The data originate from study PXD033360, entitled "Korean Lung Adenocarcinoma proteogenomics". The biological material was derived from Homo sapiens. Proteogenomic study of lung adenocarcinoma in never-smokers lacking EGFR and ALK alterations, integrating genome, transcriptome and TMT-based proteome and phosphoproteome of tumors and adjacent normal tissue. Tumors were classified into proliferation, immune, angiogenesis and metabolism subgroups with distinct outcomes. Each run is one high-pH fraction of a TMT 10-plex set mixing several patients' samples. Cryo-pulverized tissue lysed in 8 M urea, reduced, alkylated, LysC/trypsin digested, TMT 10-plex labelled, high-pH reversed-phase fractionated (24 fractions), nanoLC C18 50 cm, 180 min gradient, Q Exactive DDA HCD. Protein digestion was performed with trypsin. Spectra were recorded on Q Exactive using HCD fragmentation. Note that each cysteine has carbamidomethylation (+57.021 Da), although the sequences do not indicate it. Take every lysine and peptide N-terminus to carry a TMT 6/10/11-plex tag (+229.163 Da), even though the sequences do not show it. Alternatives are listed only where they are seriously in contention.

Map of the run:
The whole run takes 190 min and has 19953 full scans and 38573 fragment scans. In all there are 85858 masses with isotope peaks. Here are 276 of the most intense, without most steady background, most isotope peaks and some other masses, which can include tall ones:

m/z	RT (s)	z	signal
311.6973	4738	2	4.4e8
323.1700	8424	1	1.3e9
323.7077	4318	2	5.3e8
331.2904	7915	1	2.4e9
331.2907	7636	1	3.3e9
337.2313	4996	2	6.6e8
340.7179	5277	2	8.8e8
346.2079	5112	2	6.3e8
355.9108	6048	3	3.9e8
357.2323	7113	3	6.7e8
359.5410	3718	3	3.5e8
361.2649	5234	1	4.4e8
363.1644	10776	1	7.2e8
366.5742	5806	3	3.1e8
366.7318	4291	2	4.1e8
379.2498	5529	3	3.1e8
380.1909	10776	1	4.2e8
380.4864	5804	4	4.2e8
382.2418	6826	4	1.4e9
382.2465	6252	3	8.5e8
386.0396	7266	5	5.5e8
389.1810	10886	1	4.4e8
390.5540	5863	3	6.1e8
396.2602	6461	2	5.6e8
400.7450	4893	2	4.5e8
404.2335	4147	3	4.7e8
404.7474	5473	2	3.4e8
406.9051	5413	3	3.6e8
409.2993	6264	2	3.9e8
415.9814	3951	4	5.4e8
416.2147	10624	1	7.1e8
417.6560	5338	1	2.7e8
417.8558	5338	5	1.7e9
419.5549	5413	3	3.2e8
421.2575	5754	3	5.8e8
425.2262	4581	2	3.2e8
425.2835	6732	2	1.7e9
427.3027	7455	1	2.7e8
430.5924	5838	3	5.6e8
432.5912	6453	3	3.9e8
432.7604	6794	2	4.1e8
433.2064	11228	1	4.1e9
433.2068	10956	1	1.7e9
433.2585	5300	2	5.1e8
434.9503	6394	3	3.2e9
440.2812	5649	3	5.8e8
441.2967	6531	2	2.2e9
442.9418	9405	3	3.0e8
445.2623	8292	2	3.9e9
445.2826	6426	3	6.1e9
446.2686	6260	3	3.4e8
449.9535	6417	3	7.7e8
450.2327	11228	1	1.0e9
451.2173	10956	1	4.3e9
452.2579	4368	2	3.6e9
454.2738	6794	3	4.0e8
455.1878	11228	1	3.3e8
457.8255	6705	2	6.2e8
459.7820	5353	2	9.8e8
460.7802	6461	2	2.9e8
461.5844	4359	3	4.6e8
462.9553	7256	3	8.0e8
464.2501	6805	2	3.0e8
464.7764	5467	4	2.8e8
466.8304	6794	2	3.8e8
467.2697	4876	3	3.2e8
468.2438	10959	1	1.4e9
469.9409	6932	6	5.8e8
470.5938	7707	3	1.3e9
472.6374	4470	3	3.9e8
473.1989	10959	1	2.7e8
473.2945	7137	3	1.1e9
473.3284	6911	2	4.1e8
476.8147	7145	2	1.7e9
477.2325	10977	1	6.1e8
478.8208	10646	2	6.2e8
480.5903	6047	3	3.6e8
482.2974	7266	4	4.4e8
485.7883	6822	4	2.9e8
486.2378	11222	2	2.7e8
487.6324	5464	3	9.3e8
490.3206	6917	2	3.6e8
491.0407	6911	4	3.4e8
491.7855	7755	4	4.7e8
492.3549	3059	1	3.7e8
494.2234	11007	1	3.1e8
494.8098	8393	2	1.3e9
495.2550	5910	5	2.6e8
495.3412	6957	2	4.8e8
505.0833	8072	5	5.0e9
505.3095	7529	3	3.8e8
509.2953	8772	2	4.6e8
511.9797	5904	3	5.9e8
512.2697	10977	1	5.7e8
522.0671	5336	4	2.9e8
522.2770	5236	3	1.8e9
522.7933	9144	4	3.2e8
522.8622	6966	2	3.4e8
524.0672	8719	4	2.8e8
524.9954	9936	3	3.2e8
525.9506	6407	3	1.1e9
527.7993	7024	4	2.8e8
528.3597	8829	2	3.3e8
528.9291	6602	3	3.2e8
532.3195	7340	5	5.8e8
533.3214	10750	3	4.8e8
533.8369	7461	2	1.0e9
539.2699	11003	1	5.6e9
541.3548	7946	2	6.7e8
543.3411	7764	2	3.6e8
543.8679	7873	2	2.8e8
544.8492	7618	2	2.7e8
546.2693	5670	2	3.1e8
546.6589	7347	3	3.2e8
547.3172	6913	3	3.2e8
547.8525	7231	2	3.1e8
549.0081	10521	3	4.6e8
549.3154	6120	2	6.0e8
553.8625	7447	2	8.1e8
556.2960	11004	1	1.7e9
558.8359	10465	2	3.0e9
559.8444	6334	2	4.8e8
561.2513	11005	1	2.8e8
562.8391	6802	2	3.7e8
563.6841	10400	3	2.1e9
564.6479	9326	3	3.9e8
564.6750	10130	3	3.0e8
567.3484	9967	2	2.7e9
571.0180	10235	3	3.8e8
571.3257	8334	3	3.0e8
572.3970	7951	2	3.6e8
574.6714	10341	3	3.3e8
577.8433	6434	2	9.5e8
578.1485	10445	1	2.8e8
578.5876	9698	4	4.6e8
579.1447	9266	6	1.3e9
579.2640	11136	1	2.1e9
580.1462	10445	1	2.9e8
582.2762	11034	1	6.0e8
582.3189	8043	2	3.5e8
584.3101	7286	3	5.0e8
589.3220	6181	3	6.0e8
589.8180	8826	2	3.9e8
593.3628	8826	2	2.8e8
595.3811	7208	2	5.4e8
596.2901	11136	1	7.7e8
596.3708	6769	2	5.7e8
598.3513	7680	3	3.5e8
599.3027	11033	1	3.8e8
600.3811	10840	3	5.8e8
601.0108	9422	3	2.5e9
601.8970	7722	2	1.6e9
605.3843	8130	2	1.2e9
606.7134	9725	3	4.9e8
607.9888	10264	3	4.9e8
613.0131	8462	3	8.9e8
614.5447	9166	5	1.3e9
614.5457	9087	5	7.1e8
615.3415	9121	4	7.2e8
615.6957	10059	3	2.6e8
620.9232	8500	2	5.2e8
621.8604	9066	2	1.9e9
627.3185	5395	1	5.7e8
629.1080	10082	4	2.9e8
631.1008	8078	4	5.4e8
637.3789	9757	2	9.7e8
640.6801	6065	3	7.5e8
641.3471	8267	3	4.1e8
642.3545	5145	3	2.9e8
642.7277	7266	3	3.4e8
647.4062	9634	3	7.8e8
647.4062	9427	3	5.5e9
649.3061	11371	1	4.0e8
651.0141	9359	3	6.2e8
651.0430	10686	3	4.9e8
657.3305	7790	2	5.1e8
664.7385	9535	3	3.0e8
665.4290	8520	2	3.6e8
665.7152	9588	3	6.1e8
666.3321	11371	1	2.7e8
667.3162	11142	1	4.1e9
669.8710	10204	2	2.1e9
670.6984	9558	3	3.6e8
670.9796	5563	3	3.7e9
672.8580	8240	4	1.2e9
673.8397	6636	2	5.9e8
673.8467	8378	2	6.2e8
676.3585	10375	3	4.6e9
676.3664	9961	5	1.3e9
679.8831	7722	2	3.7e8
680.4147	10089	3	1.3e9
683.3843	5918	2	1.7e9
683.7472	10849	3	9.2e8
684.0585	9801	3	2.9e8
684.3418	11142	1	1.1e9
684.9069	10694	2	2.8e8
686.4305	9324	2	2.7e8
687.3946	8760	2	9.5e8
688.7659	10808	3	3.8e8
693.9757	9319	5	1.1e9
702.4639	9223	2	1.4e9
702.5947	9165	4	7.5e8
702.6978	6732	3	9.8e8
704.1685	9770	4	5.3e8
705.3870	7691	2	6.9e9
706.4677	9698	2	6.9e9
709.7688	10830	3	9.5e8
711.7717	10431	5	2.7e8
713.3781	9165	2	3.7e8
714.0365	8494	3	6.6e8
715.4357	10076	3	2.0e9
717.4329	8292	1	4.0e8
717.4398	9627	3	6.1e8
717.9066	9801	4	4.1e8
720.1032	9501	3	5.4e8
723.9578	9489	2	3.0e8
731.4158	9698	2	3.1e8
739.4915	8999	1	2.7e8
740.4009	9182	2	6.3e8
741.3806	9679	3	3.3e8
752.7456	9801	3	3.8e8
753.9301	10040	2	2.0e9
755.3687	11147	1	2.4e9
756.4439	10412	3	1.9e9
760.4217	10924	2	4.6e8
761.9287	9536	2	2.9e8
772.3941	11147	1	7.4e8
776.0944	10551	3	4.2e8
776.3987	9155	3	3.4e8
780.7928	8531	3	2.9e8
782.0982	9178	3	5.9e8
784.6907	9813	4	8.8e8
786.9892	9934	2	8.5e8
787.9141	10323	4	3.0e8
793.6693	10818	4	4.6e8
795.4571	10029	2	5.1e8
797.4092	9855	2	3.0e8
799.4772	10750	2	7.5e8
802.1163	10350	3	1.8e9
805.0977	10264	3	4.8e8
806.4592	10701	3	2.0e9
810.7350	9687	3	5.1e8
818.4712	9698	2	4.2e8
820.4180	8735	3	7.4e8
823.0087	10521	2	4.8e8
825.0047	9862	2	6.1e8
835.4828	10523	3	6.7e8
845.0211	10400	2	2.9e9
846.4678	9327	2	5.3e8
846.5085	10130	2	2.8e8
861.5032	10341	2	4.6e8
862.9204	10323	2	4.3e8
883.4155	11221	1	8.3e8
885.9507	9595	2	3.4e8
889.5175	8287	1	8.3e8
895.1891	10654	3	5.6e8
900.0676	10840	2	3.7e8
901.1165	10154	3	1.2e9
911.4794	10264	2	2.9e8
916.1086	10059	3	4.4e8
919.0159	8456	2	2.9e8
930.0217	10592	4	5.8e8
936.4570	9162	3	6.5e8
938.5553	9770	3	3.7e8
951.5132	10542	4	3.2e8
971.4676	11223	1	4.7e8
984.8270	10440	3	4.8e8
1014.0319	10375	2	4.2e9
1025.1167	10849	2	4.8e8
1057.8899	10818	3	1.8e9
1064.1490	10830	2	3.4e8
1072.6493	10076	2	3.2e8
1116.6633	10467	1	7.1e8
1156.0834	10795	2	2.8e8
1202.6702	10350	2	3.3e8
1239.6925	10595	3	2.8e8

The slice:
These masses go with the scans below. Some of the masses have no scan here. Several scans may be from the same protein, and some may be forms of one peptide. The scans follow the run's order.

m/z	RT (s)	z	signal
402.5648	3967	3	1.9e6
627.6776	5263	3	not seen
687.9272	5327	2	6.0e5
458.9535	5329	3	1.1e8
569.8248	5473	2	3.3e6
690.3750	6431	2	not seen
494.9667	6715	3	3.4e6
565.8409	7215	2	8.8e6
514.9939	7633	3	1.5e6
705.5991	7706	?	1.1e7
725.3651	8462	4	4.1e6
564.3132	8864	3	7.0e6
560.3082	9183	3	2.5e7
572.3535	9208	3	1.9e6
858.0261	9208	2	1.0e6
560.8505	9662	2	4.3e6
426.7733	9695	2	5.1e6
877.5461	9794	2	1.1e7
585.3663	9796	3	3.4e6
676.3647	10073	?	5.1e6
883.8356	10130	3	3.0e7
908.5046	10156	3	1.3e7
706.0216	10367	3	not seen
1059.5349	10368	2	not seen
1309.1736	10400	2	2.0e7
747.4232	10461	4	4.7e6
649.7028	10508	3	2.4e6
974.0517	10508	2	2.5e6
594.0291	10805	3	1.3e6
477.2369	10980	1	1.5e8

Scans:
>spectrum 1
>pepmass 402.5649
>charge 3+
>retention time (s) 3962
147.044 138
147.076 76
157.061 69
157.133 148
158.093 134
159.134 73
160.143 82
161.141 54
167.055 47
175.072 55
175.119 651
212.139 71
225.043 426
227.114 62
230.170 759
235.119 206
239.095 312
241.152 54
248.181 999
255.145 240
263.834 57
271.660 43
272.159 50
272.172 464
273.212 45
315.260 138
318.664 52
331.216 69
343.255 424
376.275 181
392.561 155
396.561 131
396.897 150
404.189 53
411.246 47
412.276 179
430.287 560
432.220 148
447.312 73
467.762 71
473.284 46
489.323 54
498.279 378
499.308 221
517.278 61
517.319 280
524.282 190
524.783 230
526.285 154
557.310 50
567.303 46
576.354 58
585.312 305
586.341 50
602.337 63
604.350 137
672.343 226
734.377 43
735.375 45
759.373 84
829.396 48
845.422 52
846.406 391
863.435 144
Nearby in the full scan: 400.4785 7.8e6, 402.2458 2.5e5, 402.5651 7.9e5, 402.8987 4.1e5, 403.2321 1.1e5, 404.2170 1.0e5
Top candidate: LSSSSSRPR
Certainty: firm
From: CREB-regulated transcription coactivator 2 (CRTC2, Q53ET0)
Interpreted peaks: internal SS-CO at 147.08, internal SS-H2O at 157.06, y1-NH3 at 158.09, internal SS at 175.07, y1 at 175.12, cleaved tag at 230.17, y2-NH3 at 255.15, y2 at 272.17, a1 at 315.26, b1 at 343.26, precursor-H2O+++ at 396.56, precursor-H2O+++ 13C at 396.90, y3-NH3 at 411.25, b2-H2O at 412.28, b2 at 430.29, y8++ at 432.22, b7++ at 467.76, a3 at 489.32, y4-NH3 at 498.28, b3-H2O at 499.31, b3 at 517.32, a4 at 576.35, y5-NH3 at 585.31, b4-H2O at 586.34, y5 at 602.34, b4 at 604.35, y6-NH3 at 672.34, y7-NH3 at 759.37, y8-H2O at 845.42, y8-NH3 at 846.41, y8 at 863.44

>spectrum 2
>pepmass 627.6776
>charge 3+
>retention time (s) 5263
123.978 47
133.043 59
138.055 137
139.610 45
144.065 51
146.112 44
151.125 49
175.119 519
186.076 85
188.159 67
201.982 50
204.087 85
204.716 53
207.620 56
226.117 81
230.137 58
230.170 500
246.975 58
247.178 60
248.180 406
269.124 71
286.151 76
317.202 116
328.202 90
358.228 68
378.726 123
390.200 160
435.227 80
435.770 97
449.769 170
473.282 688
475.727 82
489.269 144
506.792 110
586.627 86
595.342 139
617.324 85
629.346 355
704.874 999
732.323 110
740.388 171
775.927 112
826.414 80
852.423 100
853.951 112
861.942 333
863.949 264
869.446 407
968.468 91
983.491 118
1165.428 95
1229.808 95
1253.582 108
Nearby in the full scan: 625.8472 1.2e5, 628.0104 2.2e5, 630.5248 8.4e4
Top candidate: SSPQIRNPPSDAVQR
Certainty: firm
From: Peripheral plasma membrane protein CASK (CASK, O14936)
Interpreted peaks: y1 at 175.12, internal PQ at 226.12, cleaved tag at 230.17, y2-NH3 at 286.15, b1 at 317.20, y8++ at 435.23, b6++ at 449.77, y4 at 473.28, b7++ at 506.79, b4 at 629.35, b11++ at 704.87, b12++ at 740.39, y8-NH3 at 852.42, b14++ at 853.95, y8 at 869.45, y9 at 983.49

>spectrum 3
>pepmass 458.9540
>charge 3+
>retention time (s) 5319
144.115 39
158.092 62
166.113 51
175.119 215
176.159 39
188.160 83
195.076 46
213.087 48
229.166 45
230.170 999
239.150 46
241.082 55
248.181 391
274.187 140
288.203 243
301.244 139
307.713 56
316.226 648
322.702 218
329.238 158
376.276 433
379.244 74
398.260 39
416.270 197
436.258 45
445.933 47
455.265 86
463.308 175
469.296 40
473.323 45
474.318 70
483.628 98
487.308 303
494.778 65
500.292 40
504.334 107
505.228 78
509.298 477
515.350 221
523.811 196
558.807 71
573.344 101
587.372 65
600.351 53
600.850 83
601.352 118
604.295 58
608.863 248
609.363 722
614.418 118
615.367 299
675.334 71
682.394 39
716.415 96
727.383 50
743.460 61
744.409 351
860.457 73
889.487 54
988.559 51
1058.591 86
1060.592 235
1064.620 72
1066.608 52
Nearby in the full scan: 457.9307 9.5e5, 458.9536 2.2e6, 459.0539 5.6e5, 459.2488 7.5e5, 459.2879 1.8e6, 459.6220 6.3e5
Top candidate: VSAQEVRK
Certainty: firm
From: Ezrin (EZR, P15311)
Interpreted peaks: cleaved tag at 230.17, a1 at 301.24, y3-NH3++ at 307.71, y3++ at 316.23, b1 at 329.24, y1 at 376.28, b2-H2O at 398.26, b2 at 416.27, b3-H2O at 469.30, b3 at 487.31, b7++ at 500.29, y2-NH3 at 515.35, y7++ at 523.81, a4 at 587.37, y3-NH3 at 614.42, b4 at 615.37, a5 at 716.42, b5-NH3 at 727.38, y4-NH3 at 743.46, b5 at 744.41

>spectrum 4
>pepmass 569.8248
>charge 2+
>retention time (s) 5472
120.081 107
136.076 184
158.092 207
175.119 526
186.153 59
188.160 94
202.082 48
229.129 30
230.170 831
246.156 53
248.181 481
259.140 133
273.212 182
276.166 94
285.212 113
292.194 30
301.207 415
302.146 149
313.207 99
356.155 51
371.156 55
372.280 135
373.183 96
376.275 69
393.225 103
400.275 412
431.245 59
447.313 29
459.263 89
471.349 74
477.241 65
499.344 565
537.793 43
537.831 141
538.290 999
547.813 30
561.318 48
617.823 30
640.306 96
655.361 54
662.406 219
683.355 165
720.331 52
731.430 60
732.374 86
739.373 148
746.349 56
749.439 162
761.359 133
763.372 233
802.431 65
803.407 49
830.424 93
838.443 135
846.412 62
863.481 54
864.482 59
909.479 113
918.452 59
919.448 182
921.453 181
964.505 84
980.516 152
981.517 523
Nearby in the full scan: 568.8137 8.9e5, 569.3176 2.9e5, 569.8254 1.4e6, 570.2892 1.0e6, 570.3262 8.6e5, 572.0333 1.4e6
Top candidate: AVVYSNTR
Certainty: firm
From: Trafficking protein particle complex subunit 10 (TRAPPC10, P48553)
Interpreted peaks: Imm-Y at 136.08, y1-NH3 at 158.09, y1 at 175.12, cleaved tag at 230.17, y2-NH3 at 259.14, a1 at 273.21, y2 at 276.17, b1 at 301.21, a2 at 372.28, y3-NH3 at 373.18, b2 at 400.28, a3 at 471.35, y4 at 477.24, b3 at 499.34, y5 at 640.31, b4 at 662.41, b5-H2O at 731.43, y6 at 739.37, b5 at 749.44, y7 at 838.44, b6 at 863.48, b6 13C at 864.48

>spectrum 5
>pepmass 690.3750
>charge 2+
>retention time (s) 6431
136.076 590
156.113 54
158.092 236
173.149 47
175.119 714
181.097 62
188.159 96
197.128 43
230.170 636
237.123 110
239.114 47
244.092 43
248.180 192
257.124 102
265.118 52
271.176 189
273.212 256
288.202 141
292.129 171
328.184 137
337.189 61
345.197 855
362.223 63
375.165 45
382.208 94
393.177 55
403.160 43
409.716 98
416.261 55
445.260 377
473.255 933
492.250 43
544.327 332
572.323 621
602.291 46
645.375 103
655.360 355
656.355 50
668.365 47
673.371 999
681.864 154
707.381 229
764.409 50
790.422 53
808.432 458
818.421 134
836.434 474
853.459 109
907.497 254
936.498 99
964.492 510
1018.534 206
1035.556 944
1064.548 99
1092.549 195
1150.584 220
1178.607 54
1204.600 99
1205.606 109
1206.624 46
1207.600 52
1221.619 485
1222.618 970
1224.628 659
Top candidate: DQVTYQQLR
Certainty: firm
From: Epiplakin (EPPK1, P58107)
Interpreted peaks: Imm-Y at 136.08, y1-NH3 at 158.09, y1 at 175.12, cleaved tag at 230.17, internal TY-CO at 237.12, internal QQ at 257.12, internal TY at 265.12, y2-NH3 at 271.18, y2 at 288.20, internal YQ at 292.13, b1 at 345.20, internal TYQ-H2O at 375.17, internal TYQ at 393.18, y3 at 416.26, a2 at 445.26, b2 at 473.26, b3 at 572.32, a4 at 645.38, b4-H2O at 655.36, b4 at 673.37, precursor-NH3++ at 681.86, y5 at 707.38, y6-H2O at 790.42, y6 at 808.43, b5-H2O at 818.42, b5 at 836.43, y7 at 907.50, a6 at 936.50, b6 at 964.49, y8-NH3 at 1018.53, y8 at 1035.56, b7 at 1092.55

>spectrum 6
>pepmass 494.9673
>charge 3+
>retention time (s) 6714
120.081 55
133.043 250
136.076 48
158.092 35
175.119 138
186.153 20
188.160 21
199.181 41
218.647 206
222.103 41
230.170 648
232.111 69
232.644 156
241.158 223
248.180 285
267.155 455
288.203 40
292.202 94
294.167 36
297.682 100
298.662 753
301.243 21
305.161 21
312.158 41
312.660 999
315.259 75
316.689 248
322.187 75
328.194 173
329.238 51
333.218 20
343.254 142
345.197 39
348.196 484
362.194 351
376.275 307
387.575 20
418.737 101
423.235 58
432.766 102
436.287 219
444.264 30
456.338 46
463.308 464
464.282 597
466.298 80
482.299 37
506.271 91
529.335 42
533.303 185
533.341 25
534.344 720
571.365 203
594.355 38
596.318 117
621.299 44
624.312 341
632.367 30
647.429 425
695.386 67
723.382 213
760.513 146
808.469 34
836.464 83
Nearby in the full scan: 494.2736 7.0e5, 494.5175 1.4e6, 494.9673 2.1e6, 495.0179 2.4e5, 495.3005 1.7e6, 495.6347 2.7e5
Top candidate: PHCVLLASK
Certainty: firm
From: Peripheral plasma membrane protein CASK (CASK, O14936)
Interpreted peaks: Imm-C(cam) at 133.04, cleaved tag at 230.17, b2++ at 232.64, b3++ at 312.66, b4++ at 362.19, y1 at 376.28, b5++ at 418.74, a2 at 436.29, y2 at 463.31, b2 at 464.28, y3 at 534.34, a3 at 596.32, b3 at 624.31, y4 at 647.43, a4 at 695.39, b4 at 723.38, y5 at 760.51, a5 at 808.47, b5 at 836.46

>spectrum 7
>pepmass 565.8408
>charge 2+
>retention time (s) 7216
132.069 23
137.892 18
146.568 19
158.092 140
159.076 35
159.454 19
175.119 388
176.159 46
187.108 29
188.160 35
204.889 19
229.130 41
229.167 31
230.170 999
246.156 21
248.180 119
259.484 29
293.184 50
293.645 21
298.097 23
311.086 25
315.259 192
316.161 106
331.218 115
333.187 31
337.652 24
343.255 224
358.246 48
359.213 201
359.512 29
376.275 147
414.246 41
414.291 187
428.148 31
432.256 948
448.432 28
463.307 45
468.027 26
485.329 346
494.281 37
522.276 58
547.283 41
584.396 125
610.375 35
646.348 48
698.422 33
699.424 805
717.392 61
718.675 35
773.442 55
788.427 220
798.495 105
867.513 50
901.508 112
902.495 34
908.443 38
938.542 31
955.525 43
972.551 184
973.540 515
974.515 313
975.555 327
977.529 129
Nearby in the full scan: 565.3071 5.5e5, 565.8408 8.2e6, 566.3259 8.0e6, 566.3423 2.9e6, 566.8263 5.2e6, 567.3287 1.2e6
Top candidate: LAAVDVSAR
Certainty: firm
From: Epiplakin (EPPK1, P58107)
Interpreted peaks: y1-NH3 at 158.09, internal SA at 159.08, y1 at 175.12, internal VS at 187.11, y2-NH3 at 229.13, cleaved tag at 230.17, y2 at 246.16, a1 at 315.26, y3-NH3 at 316.16, y3 at 333.19, b1 at 343.26, y4-H2O at 414.25, b2 at 414.29, y4 at 432.26, b3 at 485.33, y5 at 547.28, b4 at 584.40, y6 at 646.35, b5 at 699.42, y7 at 717.39, y8 at 788.43, b6 at 798.50, b7-H2O at 867.51

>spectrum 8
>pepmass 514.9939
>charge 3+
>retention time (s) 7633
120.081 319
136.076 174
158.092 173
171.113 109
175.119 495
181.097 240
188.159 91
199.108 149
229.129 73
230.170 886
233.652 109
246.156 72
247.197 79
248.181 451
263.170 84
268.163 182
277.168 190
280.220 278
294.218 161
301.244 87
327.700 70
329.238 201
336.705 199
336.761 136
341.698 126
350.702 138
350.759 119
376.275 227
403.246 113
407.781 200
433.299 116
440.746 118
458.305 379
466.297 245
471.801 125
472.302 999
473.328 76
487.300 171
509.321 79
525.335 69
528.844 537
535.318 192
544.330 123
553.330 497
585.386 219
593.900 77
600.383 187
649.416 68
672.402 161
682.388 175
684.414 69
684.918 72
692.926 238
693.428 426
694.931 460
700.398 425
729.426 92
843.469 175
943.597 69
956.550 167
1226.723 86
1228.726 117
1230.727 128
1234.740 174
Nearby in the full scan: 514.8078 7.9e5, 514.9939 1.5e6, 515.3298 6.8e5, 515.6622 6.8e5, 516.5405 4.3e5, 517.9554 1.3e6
Top candidate: KLNEILQAR
Certainty: firm
From: Eukaryotic translation initiation factor 3 subunit C-like protein (EIF3CL, B5ME19) (or a close relative)
Interpreted peaks: y1-NH3 at 158.09, y1 at 175.12, y2-NH3 at 229.13, cleaved tag at 230.17, y2 at 246.16, b1++ at 294.22, b2++ at 350.76, b3++ at 407.78, b4++ at 472.30, y4 at 487.30, precursor-NH3+++ at 509.32, b5++ at 528.84, b6++ at 585.39, y5 at 600.38, b7++ at 649.42, y6 at 729.43, y7 at 843.47, b4 at 943.60, y8 at 956.55

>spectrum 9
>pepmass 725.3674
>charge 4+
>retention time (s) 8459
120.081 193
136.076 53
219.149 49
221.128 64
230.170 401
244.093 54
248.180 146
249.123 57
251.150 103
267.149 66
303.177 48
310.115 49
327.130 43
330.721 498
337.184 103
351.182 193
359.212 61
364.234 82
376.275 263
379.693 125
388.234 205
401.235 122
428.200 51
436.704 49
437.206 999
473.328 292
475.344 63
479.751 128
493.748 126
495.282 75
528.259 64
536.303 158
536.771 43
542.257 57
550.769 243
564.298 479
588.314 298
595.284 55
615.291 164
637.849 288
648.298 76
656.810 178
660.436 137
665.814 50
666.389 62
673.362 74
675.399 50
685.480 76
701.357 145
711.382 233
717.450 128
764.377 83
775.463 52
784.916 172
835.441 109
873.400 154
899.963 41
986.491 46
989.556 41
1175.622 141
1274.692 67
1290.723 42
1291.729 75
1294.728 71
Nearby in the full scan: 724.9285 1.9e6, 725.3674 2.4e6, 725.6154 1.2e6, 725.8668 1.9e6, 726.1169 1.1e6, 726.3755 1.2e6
Top candidate: NGYHGDLNETFFVGEVDDGARK
Certainty: firm
From: Methionine aminopeptidase 1 (METAP1, P53582)
Interpreted peaks: Imm-F at 120.08, Imm-Y at 136.08, internal TF-CO at 221.13, cleaved tag at 230.17, internal NE at 244.09, internal TF at 249.12, internal HGD at 310.12, y4++ at 330.72, b4++ at 351.18, y1 at 376.28, b5++ at 379.69, y5++ at 388.23, b2 at 401.24, b6-H2O++ at 428.20, b6++ at 437.21, b7++ at 493.75, y7++ at 495.28, a3 at 536.30, b8-NH3++ at 542.26, b8++ at 550.77, b3 at 564.30, y9++ at 588.31, b9++ at 615.29, y10++ at 637.85, b10-H2O++ at 656.81, y4 at 660.44, b10++ at 665.81, a4 at 673.36, b4 at 701.36, y11++ at 711.38, y5 at 775.46, y12++ at 784.92, y13++ at 835.44, b6 at 873.40, y14++ at 899.96, b7 at 986.49, y7 at 989.56, y9 at 1175.62, y10 at 1274.69

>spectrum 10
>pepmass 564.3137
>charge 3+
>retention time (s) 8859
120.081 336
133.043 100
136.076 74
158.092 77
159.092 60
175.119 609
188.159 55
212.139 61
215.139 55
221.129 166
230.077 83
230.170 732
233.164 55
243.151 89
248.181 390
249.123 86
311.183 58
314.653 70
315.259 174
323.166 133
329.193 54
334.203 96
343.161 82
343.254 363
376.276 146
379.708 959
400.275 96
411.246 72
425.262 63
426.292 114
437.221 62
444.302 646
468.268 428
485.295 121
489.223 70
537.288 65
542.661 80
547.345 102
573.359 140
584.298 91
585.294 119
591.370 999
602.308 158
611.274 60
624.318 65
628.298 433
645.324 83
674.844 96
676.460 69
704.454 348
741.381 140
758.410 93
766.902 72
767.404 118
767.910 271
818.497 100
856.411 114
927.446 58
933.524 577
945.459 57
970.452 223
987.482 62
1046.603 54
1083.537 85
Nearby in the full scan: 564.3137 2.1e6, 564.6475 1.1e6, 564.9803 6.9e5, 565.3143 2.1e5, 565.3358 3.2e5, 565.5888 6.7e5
Top candidate: LTFINDLCGPRR
Certainty: firm
From: Extracellular matrix protein 1 (ECM1, Q16610)
Interpreted peaks: Imm-F at 120.08, Imm-C(cam) at 133.04, y1-NH3 at 158.09, y1 at 175.12, internal TF-CO at 221.13, internal ND at 230.08, cleaved tag at 230.17, y4++ at 243.15, internal TF at 249.12, internal GPR at 311.18, y5-NH3++ at 314.65, a1 at 315.26, y5++ at 323.17, internal IND at 343.16, b1 at 343.25, y6++ at 379.71, y3-NH3 at 411.25, b2-H2O at 426.29, y7++ at 437.22, b2 at 444.30, y4-NH3 at 468.27, y4 at 485.30, b3-H2O at 573.36, b3 at 591.37, y10++ at 624.32, y5-NH3 at 628.30, y5 at 645.32, y11++ at 674.84, a4 at 676.46, b4 at 704.45, y6-NH3 at 741.38, y6 at 758.41, b5 at 818.50, y7-NH3 at 856.41, b6 at 933.52, y8-NH3 at 970.45, y8 at 987.48, b7 at 1046.60, y9-NH3 at 1083.54

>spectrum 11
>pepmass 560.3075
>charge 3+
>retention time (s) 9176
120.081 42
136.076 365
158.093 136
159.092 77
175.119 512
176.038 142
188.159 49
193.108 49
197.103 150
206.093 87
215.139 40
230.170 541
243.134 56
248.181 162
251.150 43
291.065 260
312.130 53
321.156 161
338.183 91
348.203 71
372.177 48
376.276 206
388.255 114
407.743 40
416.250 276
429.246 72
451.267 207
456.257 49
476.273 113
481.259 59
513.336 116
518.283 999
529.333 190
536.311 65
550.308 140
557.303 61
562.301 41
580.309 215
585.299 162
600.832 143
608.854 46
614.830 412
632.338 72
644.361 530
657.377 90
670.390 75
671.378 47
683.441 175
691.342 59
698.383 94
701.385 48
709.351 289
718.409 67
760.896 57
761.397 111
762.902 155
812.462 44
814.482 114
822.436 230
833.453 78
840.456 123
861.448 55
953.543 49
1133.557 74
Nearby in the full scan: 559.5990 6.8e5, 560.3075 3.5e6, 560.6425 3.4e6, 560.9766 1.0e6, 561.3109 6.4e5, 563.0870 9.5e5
Top candidate: WIDGRLEELYR
Certainty: firm
From: Protein phosphatase 1 regulatory subunit 14A (PPP1R14A, Q96A00)
Interpreted peaks: Imm-Y at 136.08, y1-NH3 at 158.09, Imm-W at 159.09, y1 at 175.12, internal LE-CO at 215.14, cleaved tag at 230.17, internal LE at 243.13, y2-NH3 at 321.16, y2 at 338.18, internal LEE at 372.18, a1 at 388.26, b1 at 416.25, b5++ at 429.25, y3 at 451.27, internal GRLE at 456.26, y7-NH3++ at 481.26, y8++ at 518.28, b2 at 529.33, b7++ at 550.31, y4-H2O at 562.30, y4 at 580.31, b8++ at 614.83, y10++ at 632.34, b3 at 644.36, b9++ at 671.38, y5-H2O at 691.34, b4 at 701.39, y5 at 709.35, y6 at 822.44, b5-NH3 at 840.46, b6-NH3 at 953.54, y9-NH3 at 1133.56

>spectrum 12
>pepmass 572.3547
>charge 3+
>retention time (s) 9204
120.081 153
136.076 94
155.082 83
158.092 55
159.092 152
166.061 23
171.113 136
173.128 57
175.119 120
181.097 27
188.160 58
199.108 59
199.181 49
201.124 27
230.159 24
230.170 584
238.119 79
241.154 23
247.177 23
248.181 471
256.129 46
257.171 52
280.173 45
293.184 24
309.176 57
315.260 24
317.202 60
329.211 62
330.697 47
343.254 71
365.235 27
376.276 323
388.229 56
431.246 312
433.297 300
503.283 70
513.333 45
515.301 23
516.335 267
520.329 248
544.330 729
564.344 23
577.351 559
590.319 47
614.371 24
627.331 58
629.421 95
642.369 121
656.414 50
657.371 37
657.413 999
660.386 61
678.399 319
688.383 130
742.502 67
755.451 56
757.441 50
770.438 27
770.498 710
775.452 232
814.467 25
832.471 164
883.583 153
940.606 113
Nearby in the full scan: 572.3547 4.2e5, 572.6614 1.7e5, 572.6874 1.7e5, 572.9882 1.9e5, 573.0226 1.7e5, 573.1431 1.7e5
Top candidate: SNILLLGPTGSGK
Certainty: firm
From: ATP-dependent clpX-like chaperone, mitochondrial (CLPX, O76031)
Interpreted peaks: internal GP at 155.08, internal LG at 171.11, internal PT-H2O at 181.10, internal PT at 199.11, cleaved tag at 230.17, internal GPT-H2O at 238.12, internal GPT at 256.13, y4-H2O++ at 280.17, b1 at 317.20, y5-H2O++ at 330.70, y1 at 376.28, y6++ at 388.23, b2 at 431.25, y2 at 433.30, a3 at 516.34, y3 at 520.33, b3 at 544.33, y4 at 577.35, a4 at 629.42, b4 at 657.41, y5-H2O at 660.39, y5 at 678.40, a5 at 742.50, y6-H2O at 757.44, b5 at 770.50, y6 at 775.45, y7-H2O at 814.47, y7 at 832.47, b6 at 883.58, b7 at 940.61

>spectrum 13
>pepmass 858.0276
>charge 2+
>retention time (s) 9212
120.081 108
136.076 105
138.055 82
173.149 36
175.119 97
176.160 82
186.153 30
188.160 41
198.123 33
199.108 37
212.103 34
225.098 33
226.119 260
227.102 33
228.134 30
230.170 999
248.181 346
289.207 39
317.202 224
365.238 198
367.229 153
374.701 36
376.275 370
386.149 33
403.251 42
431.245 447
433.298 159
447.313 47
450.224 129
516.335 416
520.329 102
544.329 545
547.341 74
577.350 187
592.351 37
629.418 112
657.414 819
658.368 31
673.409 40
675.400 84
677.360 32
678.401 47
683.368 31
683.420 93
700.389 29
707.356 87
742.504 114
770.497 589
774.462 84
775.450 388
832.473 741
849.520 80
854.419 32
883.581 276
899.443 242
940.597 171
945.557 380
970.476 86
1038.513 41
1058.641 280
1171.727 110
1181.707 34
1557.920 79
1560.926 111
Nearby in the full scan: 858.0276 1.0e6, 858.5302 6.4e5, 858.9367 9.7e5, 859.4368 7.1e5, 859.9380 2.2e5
Same neutral mass as scan 12, in a different charge state and at about the same time. The peaks in common include scan 12's b7, y1, y2, y3, y4, y5, y6 and y7.
Top candidate: SNILLLGPTGSGK
Certainty: firm
From: ATP-dependent clpX-like chaperone, mitochondrial (CLPX, O76031)
Interpreted peaks: internal PT at 199.11, internal NI at 228.13, cleaved tag at 230.17, a1 at 289.21, b1 at 317.20, y1 at 376.28, a2 at 403.25, b2 at 431.25, y2 at 433.30, a3 at 516.34, y3 at 520.33, b3 at 544.33, y4 at 577.35, a4 at 629.42, b4 at 657.41, y5 at 678.40, a5 at 742.50, b5 at 770.50, y6 at 775.45, y7 at 832.47, precursor-NH3++ at 849.52, b6 at 883.58, b7 at 940.60, y8 at 945.56, y9 at 1058.64, y10 at 1171.73

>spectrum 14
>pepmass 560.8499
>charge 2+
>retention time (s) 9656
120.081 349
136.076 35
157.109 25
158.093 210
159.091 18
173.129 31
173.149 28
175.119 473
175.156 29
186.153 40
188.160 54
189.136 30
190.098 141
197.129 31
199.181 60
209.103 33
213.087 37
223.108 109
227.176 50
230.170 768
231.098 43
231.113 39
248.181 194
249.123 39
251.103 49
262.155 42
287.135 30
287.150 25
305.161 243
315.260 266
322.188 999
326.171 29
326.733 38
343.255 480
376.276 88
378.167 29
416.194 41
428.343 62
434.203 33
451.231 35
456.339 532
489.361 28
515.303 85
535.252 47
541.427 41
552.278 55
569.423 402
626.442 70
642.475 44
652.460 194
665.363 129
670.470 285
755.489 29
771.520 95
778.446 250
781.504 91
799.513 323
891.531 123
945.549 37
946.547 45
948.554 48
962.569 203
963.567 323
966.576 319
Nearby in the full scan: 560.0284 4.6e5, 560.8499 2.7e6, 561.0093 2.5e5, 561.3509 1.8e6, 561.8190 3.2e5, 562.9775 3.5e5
Top candidate: LLLTEFR
Certainty: firm
From: Nibrin (NBN, O60934)
Interpreted peaks: Imm-F at 120.08, y1-H2O at 157.11, y1-NH3 at 158.09, y1 at 175.12, internal LL-CO at 199.18, internal TE-H2O at 213.09, internal LL at 227.18, cleaved tag at 230.17, internal TE at 231.10, y2-NH3 at 305.16, a1 at 315.26, y2 at 322.19, b1 at 343.26, internal TEF at 378.17, a2 at 428.34, y3-NH3 at 434.20, y3 at 451.23, b2 at 456.34, y4-NH3 at 535.25, a3 at 541.43, y4 at 552.28, b3 at 569.42, a4 at 642.48, b4-H2O at 652.46, y5 at 665.36, b4 at 670.47, a5 at 771.52, y6 at 778.45, b5-H2O at 781.50, b5 at 799.51

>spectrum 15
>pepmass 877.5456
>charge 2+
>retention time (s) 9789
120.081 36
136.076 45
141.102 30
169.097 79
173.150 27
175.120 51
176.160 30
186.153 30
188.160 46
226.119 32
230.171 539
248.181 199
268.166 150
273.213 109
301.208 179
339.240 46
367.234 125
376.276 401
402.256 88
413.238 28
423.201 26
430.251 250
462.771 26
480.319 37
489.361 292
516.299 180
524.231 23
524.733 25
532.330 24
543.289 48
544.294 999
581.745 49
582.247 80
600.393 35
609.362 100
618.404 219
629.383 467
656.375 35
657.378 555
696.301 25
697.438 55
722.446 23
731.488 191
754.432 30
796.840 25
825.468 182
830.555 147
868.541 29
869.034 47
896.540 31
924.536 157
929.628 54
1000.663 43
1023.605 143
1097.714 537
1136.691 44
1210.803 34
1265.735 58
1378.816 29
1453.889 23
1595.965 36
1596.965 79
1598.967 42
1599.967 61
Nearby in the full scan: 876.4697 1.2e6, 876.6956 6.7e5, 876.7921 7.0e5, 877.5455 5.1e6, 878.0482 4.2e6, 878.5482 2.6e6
Top candidate: AENIPAVVIEIK
Certainty: firm
From: Proton-coupled zinc antiporter SLC30A1 (SLC30A1, Q9Y6M5)
Interpreted peaks: internal PA-CO at 141.10, internal PA at 169.10, cleaved tag at 230.17, internal PAV at 268.17, a1 at 273.21, b1 at 301.21, internal PAVV at 367.23, y1 at 376.28, a2 at 402.26, b2 at 430.25, internal PAVVI at 480.32, y2 at 489.36, a3 at 516.30, b3 at 544.29, y3-H2O at 600.39, internal PAVVIE at 609.36, y3 at 618.40, a4 at 629.38, b4 at 657.38, y4 at 731.49, b5 at 754.43, b6 at 825.47, y5 at 830.56, precursor-H2O++ at 868.54, precursor-NH3++ at 869.03, a7 at 896.54, b7 at 924.54, y6 at 929.63, y7 at 1000.66, b8 at 1023.61, y8 at 1097.71, b9 at 1136.69, y9 at 1210.80, b10 at 1265.74, b11 at 1378.82, y11 at 1453.89

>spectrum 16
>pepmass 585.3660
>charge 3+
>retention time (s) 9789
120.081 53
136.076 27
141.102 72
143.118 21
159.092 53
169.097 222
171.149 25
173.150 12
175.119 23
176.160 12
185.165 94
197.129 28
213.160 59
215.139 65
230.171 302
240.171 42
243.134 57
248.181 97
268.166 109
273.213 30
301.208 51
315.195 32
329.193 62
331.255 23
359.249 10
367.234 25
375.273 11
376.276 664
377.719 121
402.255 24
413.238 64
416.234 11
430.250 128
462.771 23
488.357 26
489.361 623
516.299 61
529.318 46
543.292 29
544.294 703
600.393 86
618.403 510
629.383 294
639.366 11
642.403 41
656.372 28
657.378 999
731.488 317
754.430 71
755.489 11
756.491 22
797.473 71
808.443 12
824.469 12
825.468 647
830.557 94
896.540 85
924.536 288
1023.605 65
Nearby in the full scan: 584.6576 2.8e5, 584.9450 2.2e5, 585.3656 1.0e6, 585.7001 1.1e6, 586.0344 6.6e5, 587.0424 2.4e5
Same neutral mass as scan 15, at another charge and at about the same time. Shared peaks include scan 15's b6, b7, b8, y1, y2, y3, y4 and y5.
Top candidate: AENIPAVVIEIK
Certainty: firm
From: Proton-coupled zinc antiporter SLC30A1 (SLC30A1, Q9Y6M5)
Interpreted peaks: internal PA-CO at 141.10, internal PA at 169.10, internal VI-CO at 185.17, internal VI at 213.16, internal IE-CO at 215.14, cleaved tag at 230.17, internal IE at 243.13, internal PAV at 268.17, a1 at 273.21, b1 at 301.21, y1-NH3 at 359.25, internal PAVV at 367.23, y1 at 376.28, a2 at 402.26, b2 at 430.25, y2 at 489.36, a3 at 516.30, b3 at 544.29, y3-H2O at 600.39, y3 at 618.40, a4 at 629.38, b4-H2O at 639.37, b4 at 657.38, y4 at 731.49, b5 at 754.43, a6 at 797.47, b6-NH3 at 808.44, b6 at 825.47, y5 at 830.56, a7 at 896.54, b7 at 924.54, b8 at 1023.61

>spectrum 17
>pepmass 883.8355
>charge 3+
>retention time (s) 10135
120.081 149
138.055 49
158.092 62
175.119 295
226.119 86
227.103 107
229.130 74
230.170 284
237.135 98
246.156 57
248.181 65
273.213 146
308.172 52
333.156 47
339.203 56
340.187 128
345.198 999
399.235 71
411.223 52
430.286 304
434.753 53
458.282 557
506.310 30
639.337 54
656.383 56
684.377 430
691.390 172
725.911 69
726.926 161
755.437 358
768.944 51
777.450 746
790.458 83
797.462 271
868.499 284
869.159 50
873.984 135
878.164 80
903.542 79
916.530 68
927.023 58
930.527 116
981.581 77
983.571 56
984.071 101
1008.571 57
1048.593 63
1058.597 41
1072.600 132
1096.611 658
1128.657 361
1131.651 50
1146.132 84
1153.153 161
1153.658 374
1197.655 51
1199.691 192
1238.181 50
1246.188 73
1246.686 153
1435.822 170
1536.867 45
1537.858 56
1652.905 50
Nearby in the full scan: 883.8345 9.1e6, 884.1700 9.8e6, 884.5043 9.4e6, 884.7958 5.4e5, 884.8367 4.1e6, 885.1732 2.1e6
Top candidate: DLPELALDTPRAPQLVGQFIAR
Certainty: firm
From: Programmed cell death protein 4 (PDCD4, Q53EL6)
Interpreted peaks: Imm-F at 120.08, y1-NH3 at 158.09, y1 at 175.12, internal PQ at 226.12, internal PE at 227.10, y2-NH3 at 229.13, cleaved tag at 230.17, y2 at 246.16, internal GQF at 333.16, internal PQL at 339.20, internal LPE at 340.19, b1 at 345.20, internal PELA at 411.22, a2 at 430.29, b2 at 458.28, y4 at 506.31, internal PELALD at 639.34, a4 at 656.38, b4 at 684.38, y6 at 691.39, b11++ at 725.91, y13++ at 726.93, y14-NH3++ at 768.94, y14++ at 777.45, y7 at 790.46, b5 at 797.46, b6 at 868.50, b14++ at 873.98, precursor-NH3+++ at 878.16, y8 at 903.54, y17++ at 927.02, b15++ at 930.53, b7 at 981.58, y18++ at 983.57, y18++ 13C at 984.07, b17++ at 1008.57, b18++ at 1072.60, b8 at 1096.61, y10 at 1128.66, b19++ at 1146.13, y21++ at 1153.15, y21++ 13C at 1153.66, b9 at 1197.66, y11 at 1199.69, y13-NH3 at 1435.82, y14-NH3 at 1536.87, y14-NH3 13C at 1537.86

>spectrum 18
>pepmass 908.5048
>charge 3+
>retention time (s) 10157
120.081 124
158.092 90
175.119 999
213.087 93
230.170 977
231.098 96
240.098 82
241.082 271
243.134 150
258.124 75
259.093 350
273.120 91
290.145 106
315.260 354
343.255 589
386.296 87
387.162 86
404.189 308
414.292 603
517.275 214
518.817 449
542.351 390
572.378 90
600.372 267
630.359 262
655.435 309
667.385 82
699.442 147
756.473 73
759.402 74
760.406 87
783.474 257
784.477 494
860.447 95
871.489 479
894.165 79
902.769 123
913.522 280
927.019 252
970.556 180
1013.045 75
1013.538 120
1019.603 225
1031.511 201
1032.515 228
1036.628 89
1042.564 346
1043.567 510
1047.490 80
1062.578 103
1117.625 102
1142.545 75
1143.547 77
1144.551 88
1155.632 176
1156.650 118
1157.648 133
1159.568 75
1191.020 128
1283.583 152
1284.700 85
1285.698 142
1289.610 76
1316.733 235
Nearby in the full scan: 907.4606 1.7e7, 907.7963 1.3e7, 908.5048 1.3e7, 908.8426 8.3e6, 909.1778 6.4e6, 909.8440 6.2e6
Top candidate: LAWVGDVFTATPAEPRPLTSPLR
Certainty: firm
From: Protein PRRC2A (PRRC2A, P48634)
Interpreted peaks: Imm-F at 120.08, y1-NH3 at 158.09, y1 at 175.12, cleaved tag at 230.17, internal AW at 258.12, a1 at 315.26, b1 at 343.26, a2 at 386.30, b2 at 414.29, y9++ at 518.82, a3 at 572.38, b3 at 600.37, y12++ at 667.39, b4 at 699.44, y7 at 783.47, b6 at 871.49, y17++ at 927.02, b7 at 970.56, y19++ at 1013.05, y19++ 13C at 1013.54, y9-NH3 at 1019.60, y9 at 1036.63, y20++ at 1062.58, b8 at 1117.63, y12-NH3 at 1316.73

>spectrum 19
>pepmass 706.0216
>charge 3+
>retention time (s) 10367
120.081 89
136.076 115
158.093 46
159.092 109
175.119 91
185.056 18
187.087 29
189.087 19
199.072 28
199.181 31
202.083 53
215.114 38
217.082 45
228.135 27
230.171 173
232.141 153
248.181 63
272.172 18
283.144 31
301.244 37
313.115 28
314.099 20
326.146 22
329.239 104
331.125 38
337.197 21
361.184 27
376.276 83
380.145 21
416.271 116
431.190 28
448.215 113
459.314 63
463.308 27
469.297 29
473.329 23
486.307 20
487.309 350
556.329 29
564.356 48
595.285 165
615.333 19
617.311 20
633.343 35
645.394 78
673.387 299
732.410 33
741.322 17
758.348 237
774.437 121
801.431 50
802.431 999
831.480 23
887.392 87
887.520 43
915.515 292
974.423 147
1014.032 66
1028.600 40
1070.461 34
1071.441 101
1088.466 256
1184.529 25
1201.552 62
Top candidate: VSAWELINSEYFSEGR
Certainty: firm
From: Epiplakin (EPPK1, P58107)
Interpreted peaks: Imm-F at 120.08, Imm-Y at 136.08, y1-NH3 at 158.09, Imm-W at 159.09, y1 at 175.12, internal SE-CO at 189.09, internal SE-H2O at 199.07, internal NS at 202.08, y2-NH3 at 215.11, internal SE at 217.08, internal IN at 228.14, cleaved tag at 230.17, y2 at 232.14, a1 at 301.24, internal NSE-H2O at 313.12, b1 at 329.24, internal NSE at 331.13, y3 at 361.18, internal SEY at 380.15, b2 at 416.27, y4-NH3 at 431.19, y4 at 448.22, a3 at 459.31, b3-H2O at 469.30, b3 at 487.31, y5 at 595.29, a4 at 645.39, b4 at 673.39, y6-NH3 at 741.32, y6 at 758.35, a5 at 774.44, b5 at 802.43, y7 at 887.39, a6 at 887.52, b6 at 915.52, y8 at 974.42, b7 at 1028.60, y9-H2O at 1070.46, y9-NH3 at 1071.44, y9 at 1088.47, y10-NH3 at 1184.53, y10 at 1201.55

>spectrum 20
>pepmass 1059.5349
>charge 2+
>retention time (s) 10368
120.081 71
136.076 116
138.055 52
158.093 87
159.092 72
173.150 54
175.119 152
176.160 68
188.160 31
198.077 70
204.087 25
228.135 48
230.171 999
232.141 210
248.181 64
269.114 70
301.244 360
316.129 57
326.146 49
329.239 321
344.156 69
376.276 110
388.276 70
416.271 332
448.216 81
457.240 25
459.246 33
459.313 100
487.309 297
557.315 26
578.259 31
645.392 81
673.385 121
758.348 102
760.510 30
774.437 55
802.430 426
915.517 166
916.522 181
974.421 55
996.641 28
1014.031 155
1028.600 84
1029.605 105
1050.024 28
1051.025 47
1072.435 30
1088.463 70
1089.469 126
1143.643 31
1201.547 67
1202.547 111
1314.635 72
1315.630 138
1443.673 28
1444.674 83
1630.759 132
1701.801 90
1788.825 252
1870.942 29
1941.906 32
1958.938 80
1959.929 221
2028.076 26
Top candidate: VSAWELINSEYFSEGR via the M+2 peak
Certainty: fair
Competing matches: VSAWELIN[Deamidated]SEYFSEGR via the M+1 peak - speculative
Either deamidation, or the instrument picked a heavier isotope.
From: Epiplakin (EPPK1, P58107)
Interpreted peaks, assuming the first: Imm-F at 120.08, Imm-Y at 136.08, y1-NH3 at 158.09, Imm-W at 159.09, y1 at 175.12, internal IN at 228.14, cleaved tag at 230.17, y2 at 232.14, a1 at 301.24, internal WE at 316.13, b1 at 329.24, y3-NH3 at 344.16, a2 at 388.28, b2 at 416.27, y4 at 448.22, a3 at 459.31, b3 at 487.31, y5-NH3 at 578.26, a4 at 645.39, b4 at 673.39, y6 at 758.35, a5 at 774.44, b5 at 802.43, b6 at 915.52, b6 13C at 916.52, y8 at 974.42, b7 at 1028.60, b7 13C at 1029.61, precursor-NH3++ at 1050.02, y9 at 1088.46, y9 13C at 1089.47, y10 at 1201.55, y10 13C at 1202.55, y11 at 1314.64, y11 13C at 1315.63, y12 at 1443.67, y12 13C at 1444.67

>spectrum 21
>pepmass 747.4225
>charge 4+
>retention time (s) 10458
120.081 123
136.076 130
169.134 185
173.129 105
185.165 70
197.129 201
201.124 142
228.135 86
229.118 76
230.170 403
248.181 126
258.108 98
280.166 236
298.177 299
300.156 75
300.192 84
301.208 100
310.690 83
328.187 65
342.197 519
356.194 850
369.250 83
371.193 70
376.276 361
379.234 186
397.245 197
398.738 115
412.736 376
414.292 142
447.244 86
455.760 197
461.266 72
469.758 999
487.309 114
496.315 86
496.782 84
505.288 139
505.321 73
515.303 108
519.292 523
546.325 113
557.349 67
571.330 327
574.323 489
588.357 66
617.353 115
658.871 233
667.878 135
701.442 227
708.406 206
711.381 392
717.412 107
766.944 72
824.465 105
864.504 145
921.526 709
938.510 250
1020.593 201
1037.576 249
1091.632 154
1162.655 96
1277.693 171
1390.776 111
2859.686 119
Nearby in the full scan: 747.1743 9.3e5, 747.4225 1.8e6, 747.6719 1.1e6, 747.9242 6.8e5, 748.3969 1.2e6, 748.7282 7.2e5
Top candidate: ALCHLNVPVTVVLDAAVGYIM[Oxidation]EK
Certainty: good
From: Translation initiation factor eIF2B subunit alpha (EIF2B1, Q14232)
Interpreted peaks: Imm-Y at 136.08, internal VP-CO at 169.13, internal VT-CO at 173.13, internal VP at 197.13, internal VT at 201.12, internal LN at 228.14, internal LD at 229.12, cleaved tag at 230.17, internal DAA at 258.11, internal PVT-H2O at 280.17, internal PVT at 298.18, internal LDA at 300.16, internal VTV at 300.19, b1 at 301.21, internal VLD at 328.19, b4++ at 356.19, internal LDAA at 371.19, y1 at 376.28, internal VPVT at 397.25, b5++ at 412.74, b2 at 414.29, b6++ at 469.76, y2-H2O at 487.31, internal PVTVV at 496.32, y2 at 505.32, b7++ at 519.29, a3 at 546.33, b3 at 574.32, y3-CH4SO at 588.36, b9++ at 617.35, b10-H2O++ at 658.87, b10++ at 667.88, y4-CH4SO at 701.44, b11-H2O++ at 708.41, b4 at 711.38, b11++ at 717.41, b12++ at 766.94, b5 at 824.47, y5-CH4SO at 864.50, y6-CH4SO at 921.53, b6 at 938.51, y7-CH4SO at 1020.59, b7 at 1037.58, y8-CH4SO at 1091.63, y10-CH4SO at 1277.69, y11-CH4SO at 1390.78

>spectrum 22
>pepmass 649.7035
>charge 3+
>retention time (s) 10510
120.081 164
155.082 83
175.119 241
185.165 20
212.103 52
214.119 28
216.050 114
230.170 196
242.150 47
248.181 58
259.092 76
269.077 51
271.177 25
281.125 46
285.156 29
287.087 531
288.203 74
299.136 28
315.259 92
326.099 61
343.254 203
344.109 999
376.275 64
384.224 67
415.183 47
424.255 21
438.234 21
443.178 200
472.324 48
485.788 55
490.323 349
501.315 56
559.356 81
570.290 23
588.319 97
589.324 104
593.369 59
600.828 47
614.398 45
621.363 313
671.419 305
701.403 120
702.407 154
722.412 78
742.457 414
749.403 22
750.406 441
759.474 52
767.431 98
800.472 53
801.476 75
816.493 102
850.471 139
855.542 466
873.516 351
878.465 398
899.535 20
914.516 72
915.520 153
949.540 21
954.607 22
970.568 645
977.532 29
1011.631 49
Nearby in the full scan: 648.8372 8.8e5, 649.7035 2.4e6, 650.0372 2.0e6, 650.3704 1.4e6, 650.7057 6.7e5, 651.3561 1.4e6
Top candidate: IFMEQVPGGSLSALLR
Certainty: firm
From: Mitogen-activated protein kinase kinase kinase 15 (MAP3K15, Q6ZN16) (or a close relative)
Interpreted peaks: Imm-F at 120.08, internal PG at 155.08, y1 at 175.12, internal PGG at 212.10, cleaved tag at 230.17, y2-NH3 at 271.18, y2 at 288.20, internal PGGS at 299.14, a1 at 315.26, b1 at 343.25, y4 at 472.32, y10++ at 485.79, b2 at 490.32, y5 at 559.36, a3 at 593.37, b3 at 621.36, a4 at 722.41, b4 at 750.41, y7 at 759.47, y8 at 816.49, a5 at 850.47, y9 at 873.52, b5 at 878.47, a6 at 949.54, y10 at 970.57, b6 at 977.53

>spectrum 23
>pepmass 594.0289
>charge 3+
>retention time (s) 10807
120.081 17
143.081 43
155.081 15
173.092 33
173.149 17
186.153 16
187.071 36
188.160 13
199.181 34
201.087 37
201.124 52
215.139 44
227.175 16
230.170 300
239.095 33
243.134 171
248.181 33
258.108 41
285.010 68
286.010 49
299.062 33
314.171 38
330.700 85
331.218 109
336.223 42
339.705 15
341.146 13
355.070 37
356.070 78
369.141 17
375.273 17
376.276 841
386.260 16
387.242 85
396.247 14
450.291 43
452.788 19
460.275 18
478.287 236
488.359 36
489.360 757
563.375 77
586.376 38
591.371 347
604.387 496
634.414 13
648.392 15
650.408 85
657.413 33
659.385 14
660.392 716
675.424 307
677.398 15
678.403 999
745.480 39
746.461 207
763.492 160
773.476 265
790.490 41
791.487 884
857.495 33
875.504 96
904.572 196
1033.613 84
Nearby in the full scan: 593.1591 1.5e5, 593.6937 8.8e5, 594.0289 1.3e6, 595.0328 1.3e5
Top candidate: KM[Oxidation]GIEADAIK via the M+1 peak
Certainty: fair
Interpreted peaks: internal EA-CO at 173.09, internal AD at 187.07, internal EA at 201.09, internal IE-CO at 215.14, cleaved tag at 230.17, internal IE at 243.13, internal ADA at 258.11, internal IEA at 314.17, y1 at 376.28, b3-H2O++ at 387.24, b3++ at 396.25, b4++ at 452.79, y2 at 489.36, y4-H2O at 657.41, y4 at 675.42, y5 at 746.46, a3 at 763.49, b3-H2O at 773.48, b3 at 791.49, y6-H2O at 857.50, y6 at 875.50, b4 at 904.57, b5 at 1033.61

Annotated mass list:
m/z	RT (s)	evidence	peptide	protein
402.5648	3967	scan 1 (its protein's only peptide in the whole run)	LSSSSSRPR	CRTC2 (rests on one peptide)
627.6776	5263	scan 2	SSPQIRNPPSDAVQR	CASK
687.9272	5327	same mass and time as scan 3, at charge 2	VSAQEVRK	EZR
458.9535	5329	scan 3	VSAQEVRK	EZR
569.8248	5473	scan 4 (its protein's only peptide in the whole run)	AVVYSNTR	TRAPPC10 (rests on one peptide)
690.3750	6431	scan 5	DQVTYQQLR	EPPK1
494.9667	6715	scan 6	PHCVLLASK	CASK
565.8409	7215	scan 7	LAAVDVSAR	EPPK1
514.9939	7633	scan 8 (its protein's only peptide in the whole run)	KLNEILQAR	EIF3CL (or a close relative) (rests on one peptide)
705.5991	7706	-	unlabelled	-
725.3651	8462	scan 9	NGYHGDLNETFFVGEVDDGARK	METAP1
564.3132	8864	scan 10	LTFINDLCGPRR	ECM1
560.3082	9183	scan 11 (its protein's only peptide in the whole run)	WIDGRLEELYR	PPP1R14A (rests on one peptide)
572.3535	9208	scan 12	SNILLLGPTGSGK	CLPX
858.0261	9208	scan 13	SNILLLGPTGSGK	CLPX
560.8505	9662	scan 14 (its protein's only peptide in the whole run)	LLLTEFR	NBN (rests on one peptide)
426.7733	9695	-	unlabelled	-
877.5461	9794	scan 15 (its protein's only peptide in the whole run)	AENIPAVVIEIK	SLC30A1 (rests on one peptide)
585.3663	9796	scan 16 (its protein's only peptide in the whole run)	AENIPAVVIEIK	SLC30A1 (rests on one peptide)
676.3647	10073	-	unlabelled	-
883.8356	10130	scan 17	DLPELALDTPRAPQLVGQFIAR	PDCD4
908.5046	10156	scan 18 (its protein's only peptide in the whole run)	LAWVGDVFTATPAEPRPLTSPLR	PRRC2A (rests on one peptide)
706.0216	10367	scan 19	VSAWELINSEYFSEGR	EPPK1
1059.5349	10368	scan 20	VSAWELINSEYFSEGR via the M+2 peak (uncertain)	EPPK1
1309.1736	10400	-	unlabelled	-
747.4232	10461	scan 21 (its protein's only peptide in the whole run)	ALCHLNVPVTVVLDAAVGYIM[Oxidation]EK	EIF2B1 (rests on one peptide)
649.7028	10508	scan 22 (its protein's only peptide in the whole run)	IFMEQVPGGSLSALLR	MAP3K15 (or a close relative) (rests on one peptide)
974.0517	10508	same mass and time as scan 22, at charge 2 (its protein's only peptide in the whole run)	IFMEQVPGGSLSALLR	MAP3K15 (or a close relative) (rests on one peptide)
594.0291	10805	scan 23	KM[Oxidation]GIEADAIK via the M+1 peak (uncertain)	-
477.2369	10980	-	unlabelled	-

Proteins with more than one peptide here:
- Scans 2 and 6: 2 peptides of Peripheral plasma membrane protein CASK (CASK, O14936). These scans cover residues 144-152 and 394-408 of its 926 residues.
- Scans 5, 7, 19 and 20: 3 peptides of Epiplakin (EPPK1, P58107). These scans cover residues 266-274, 831-846 and 1410-1418 of its 5088 residues.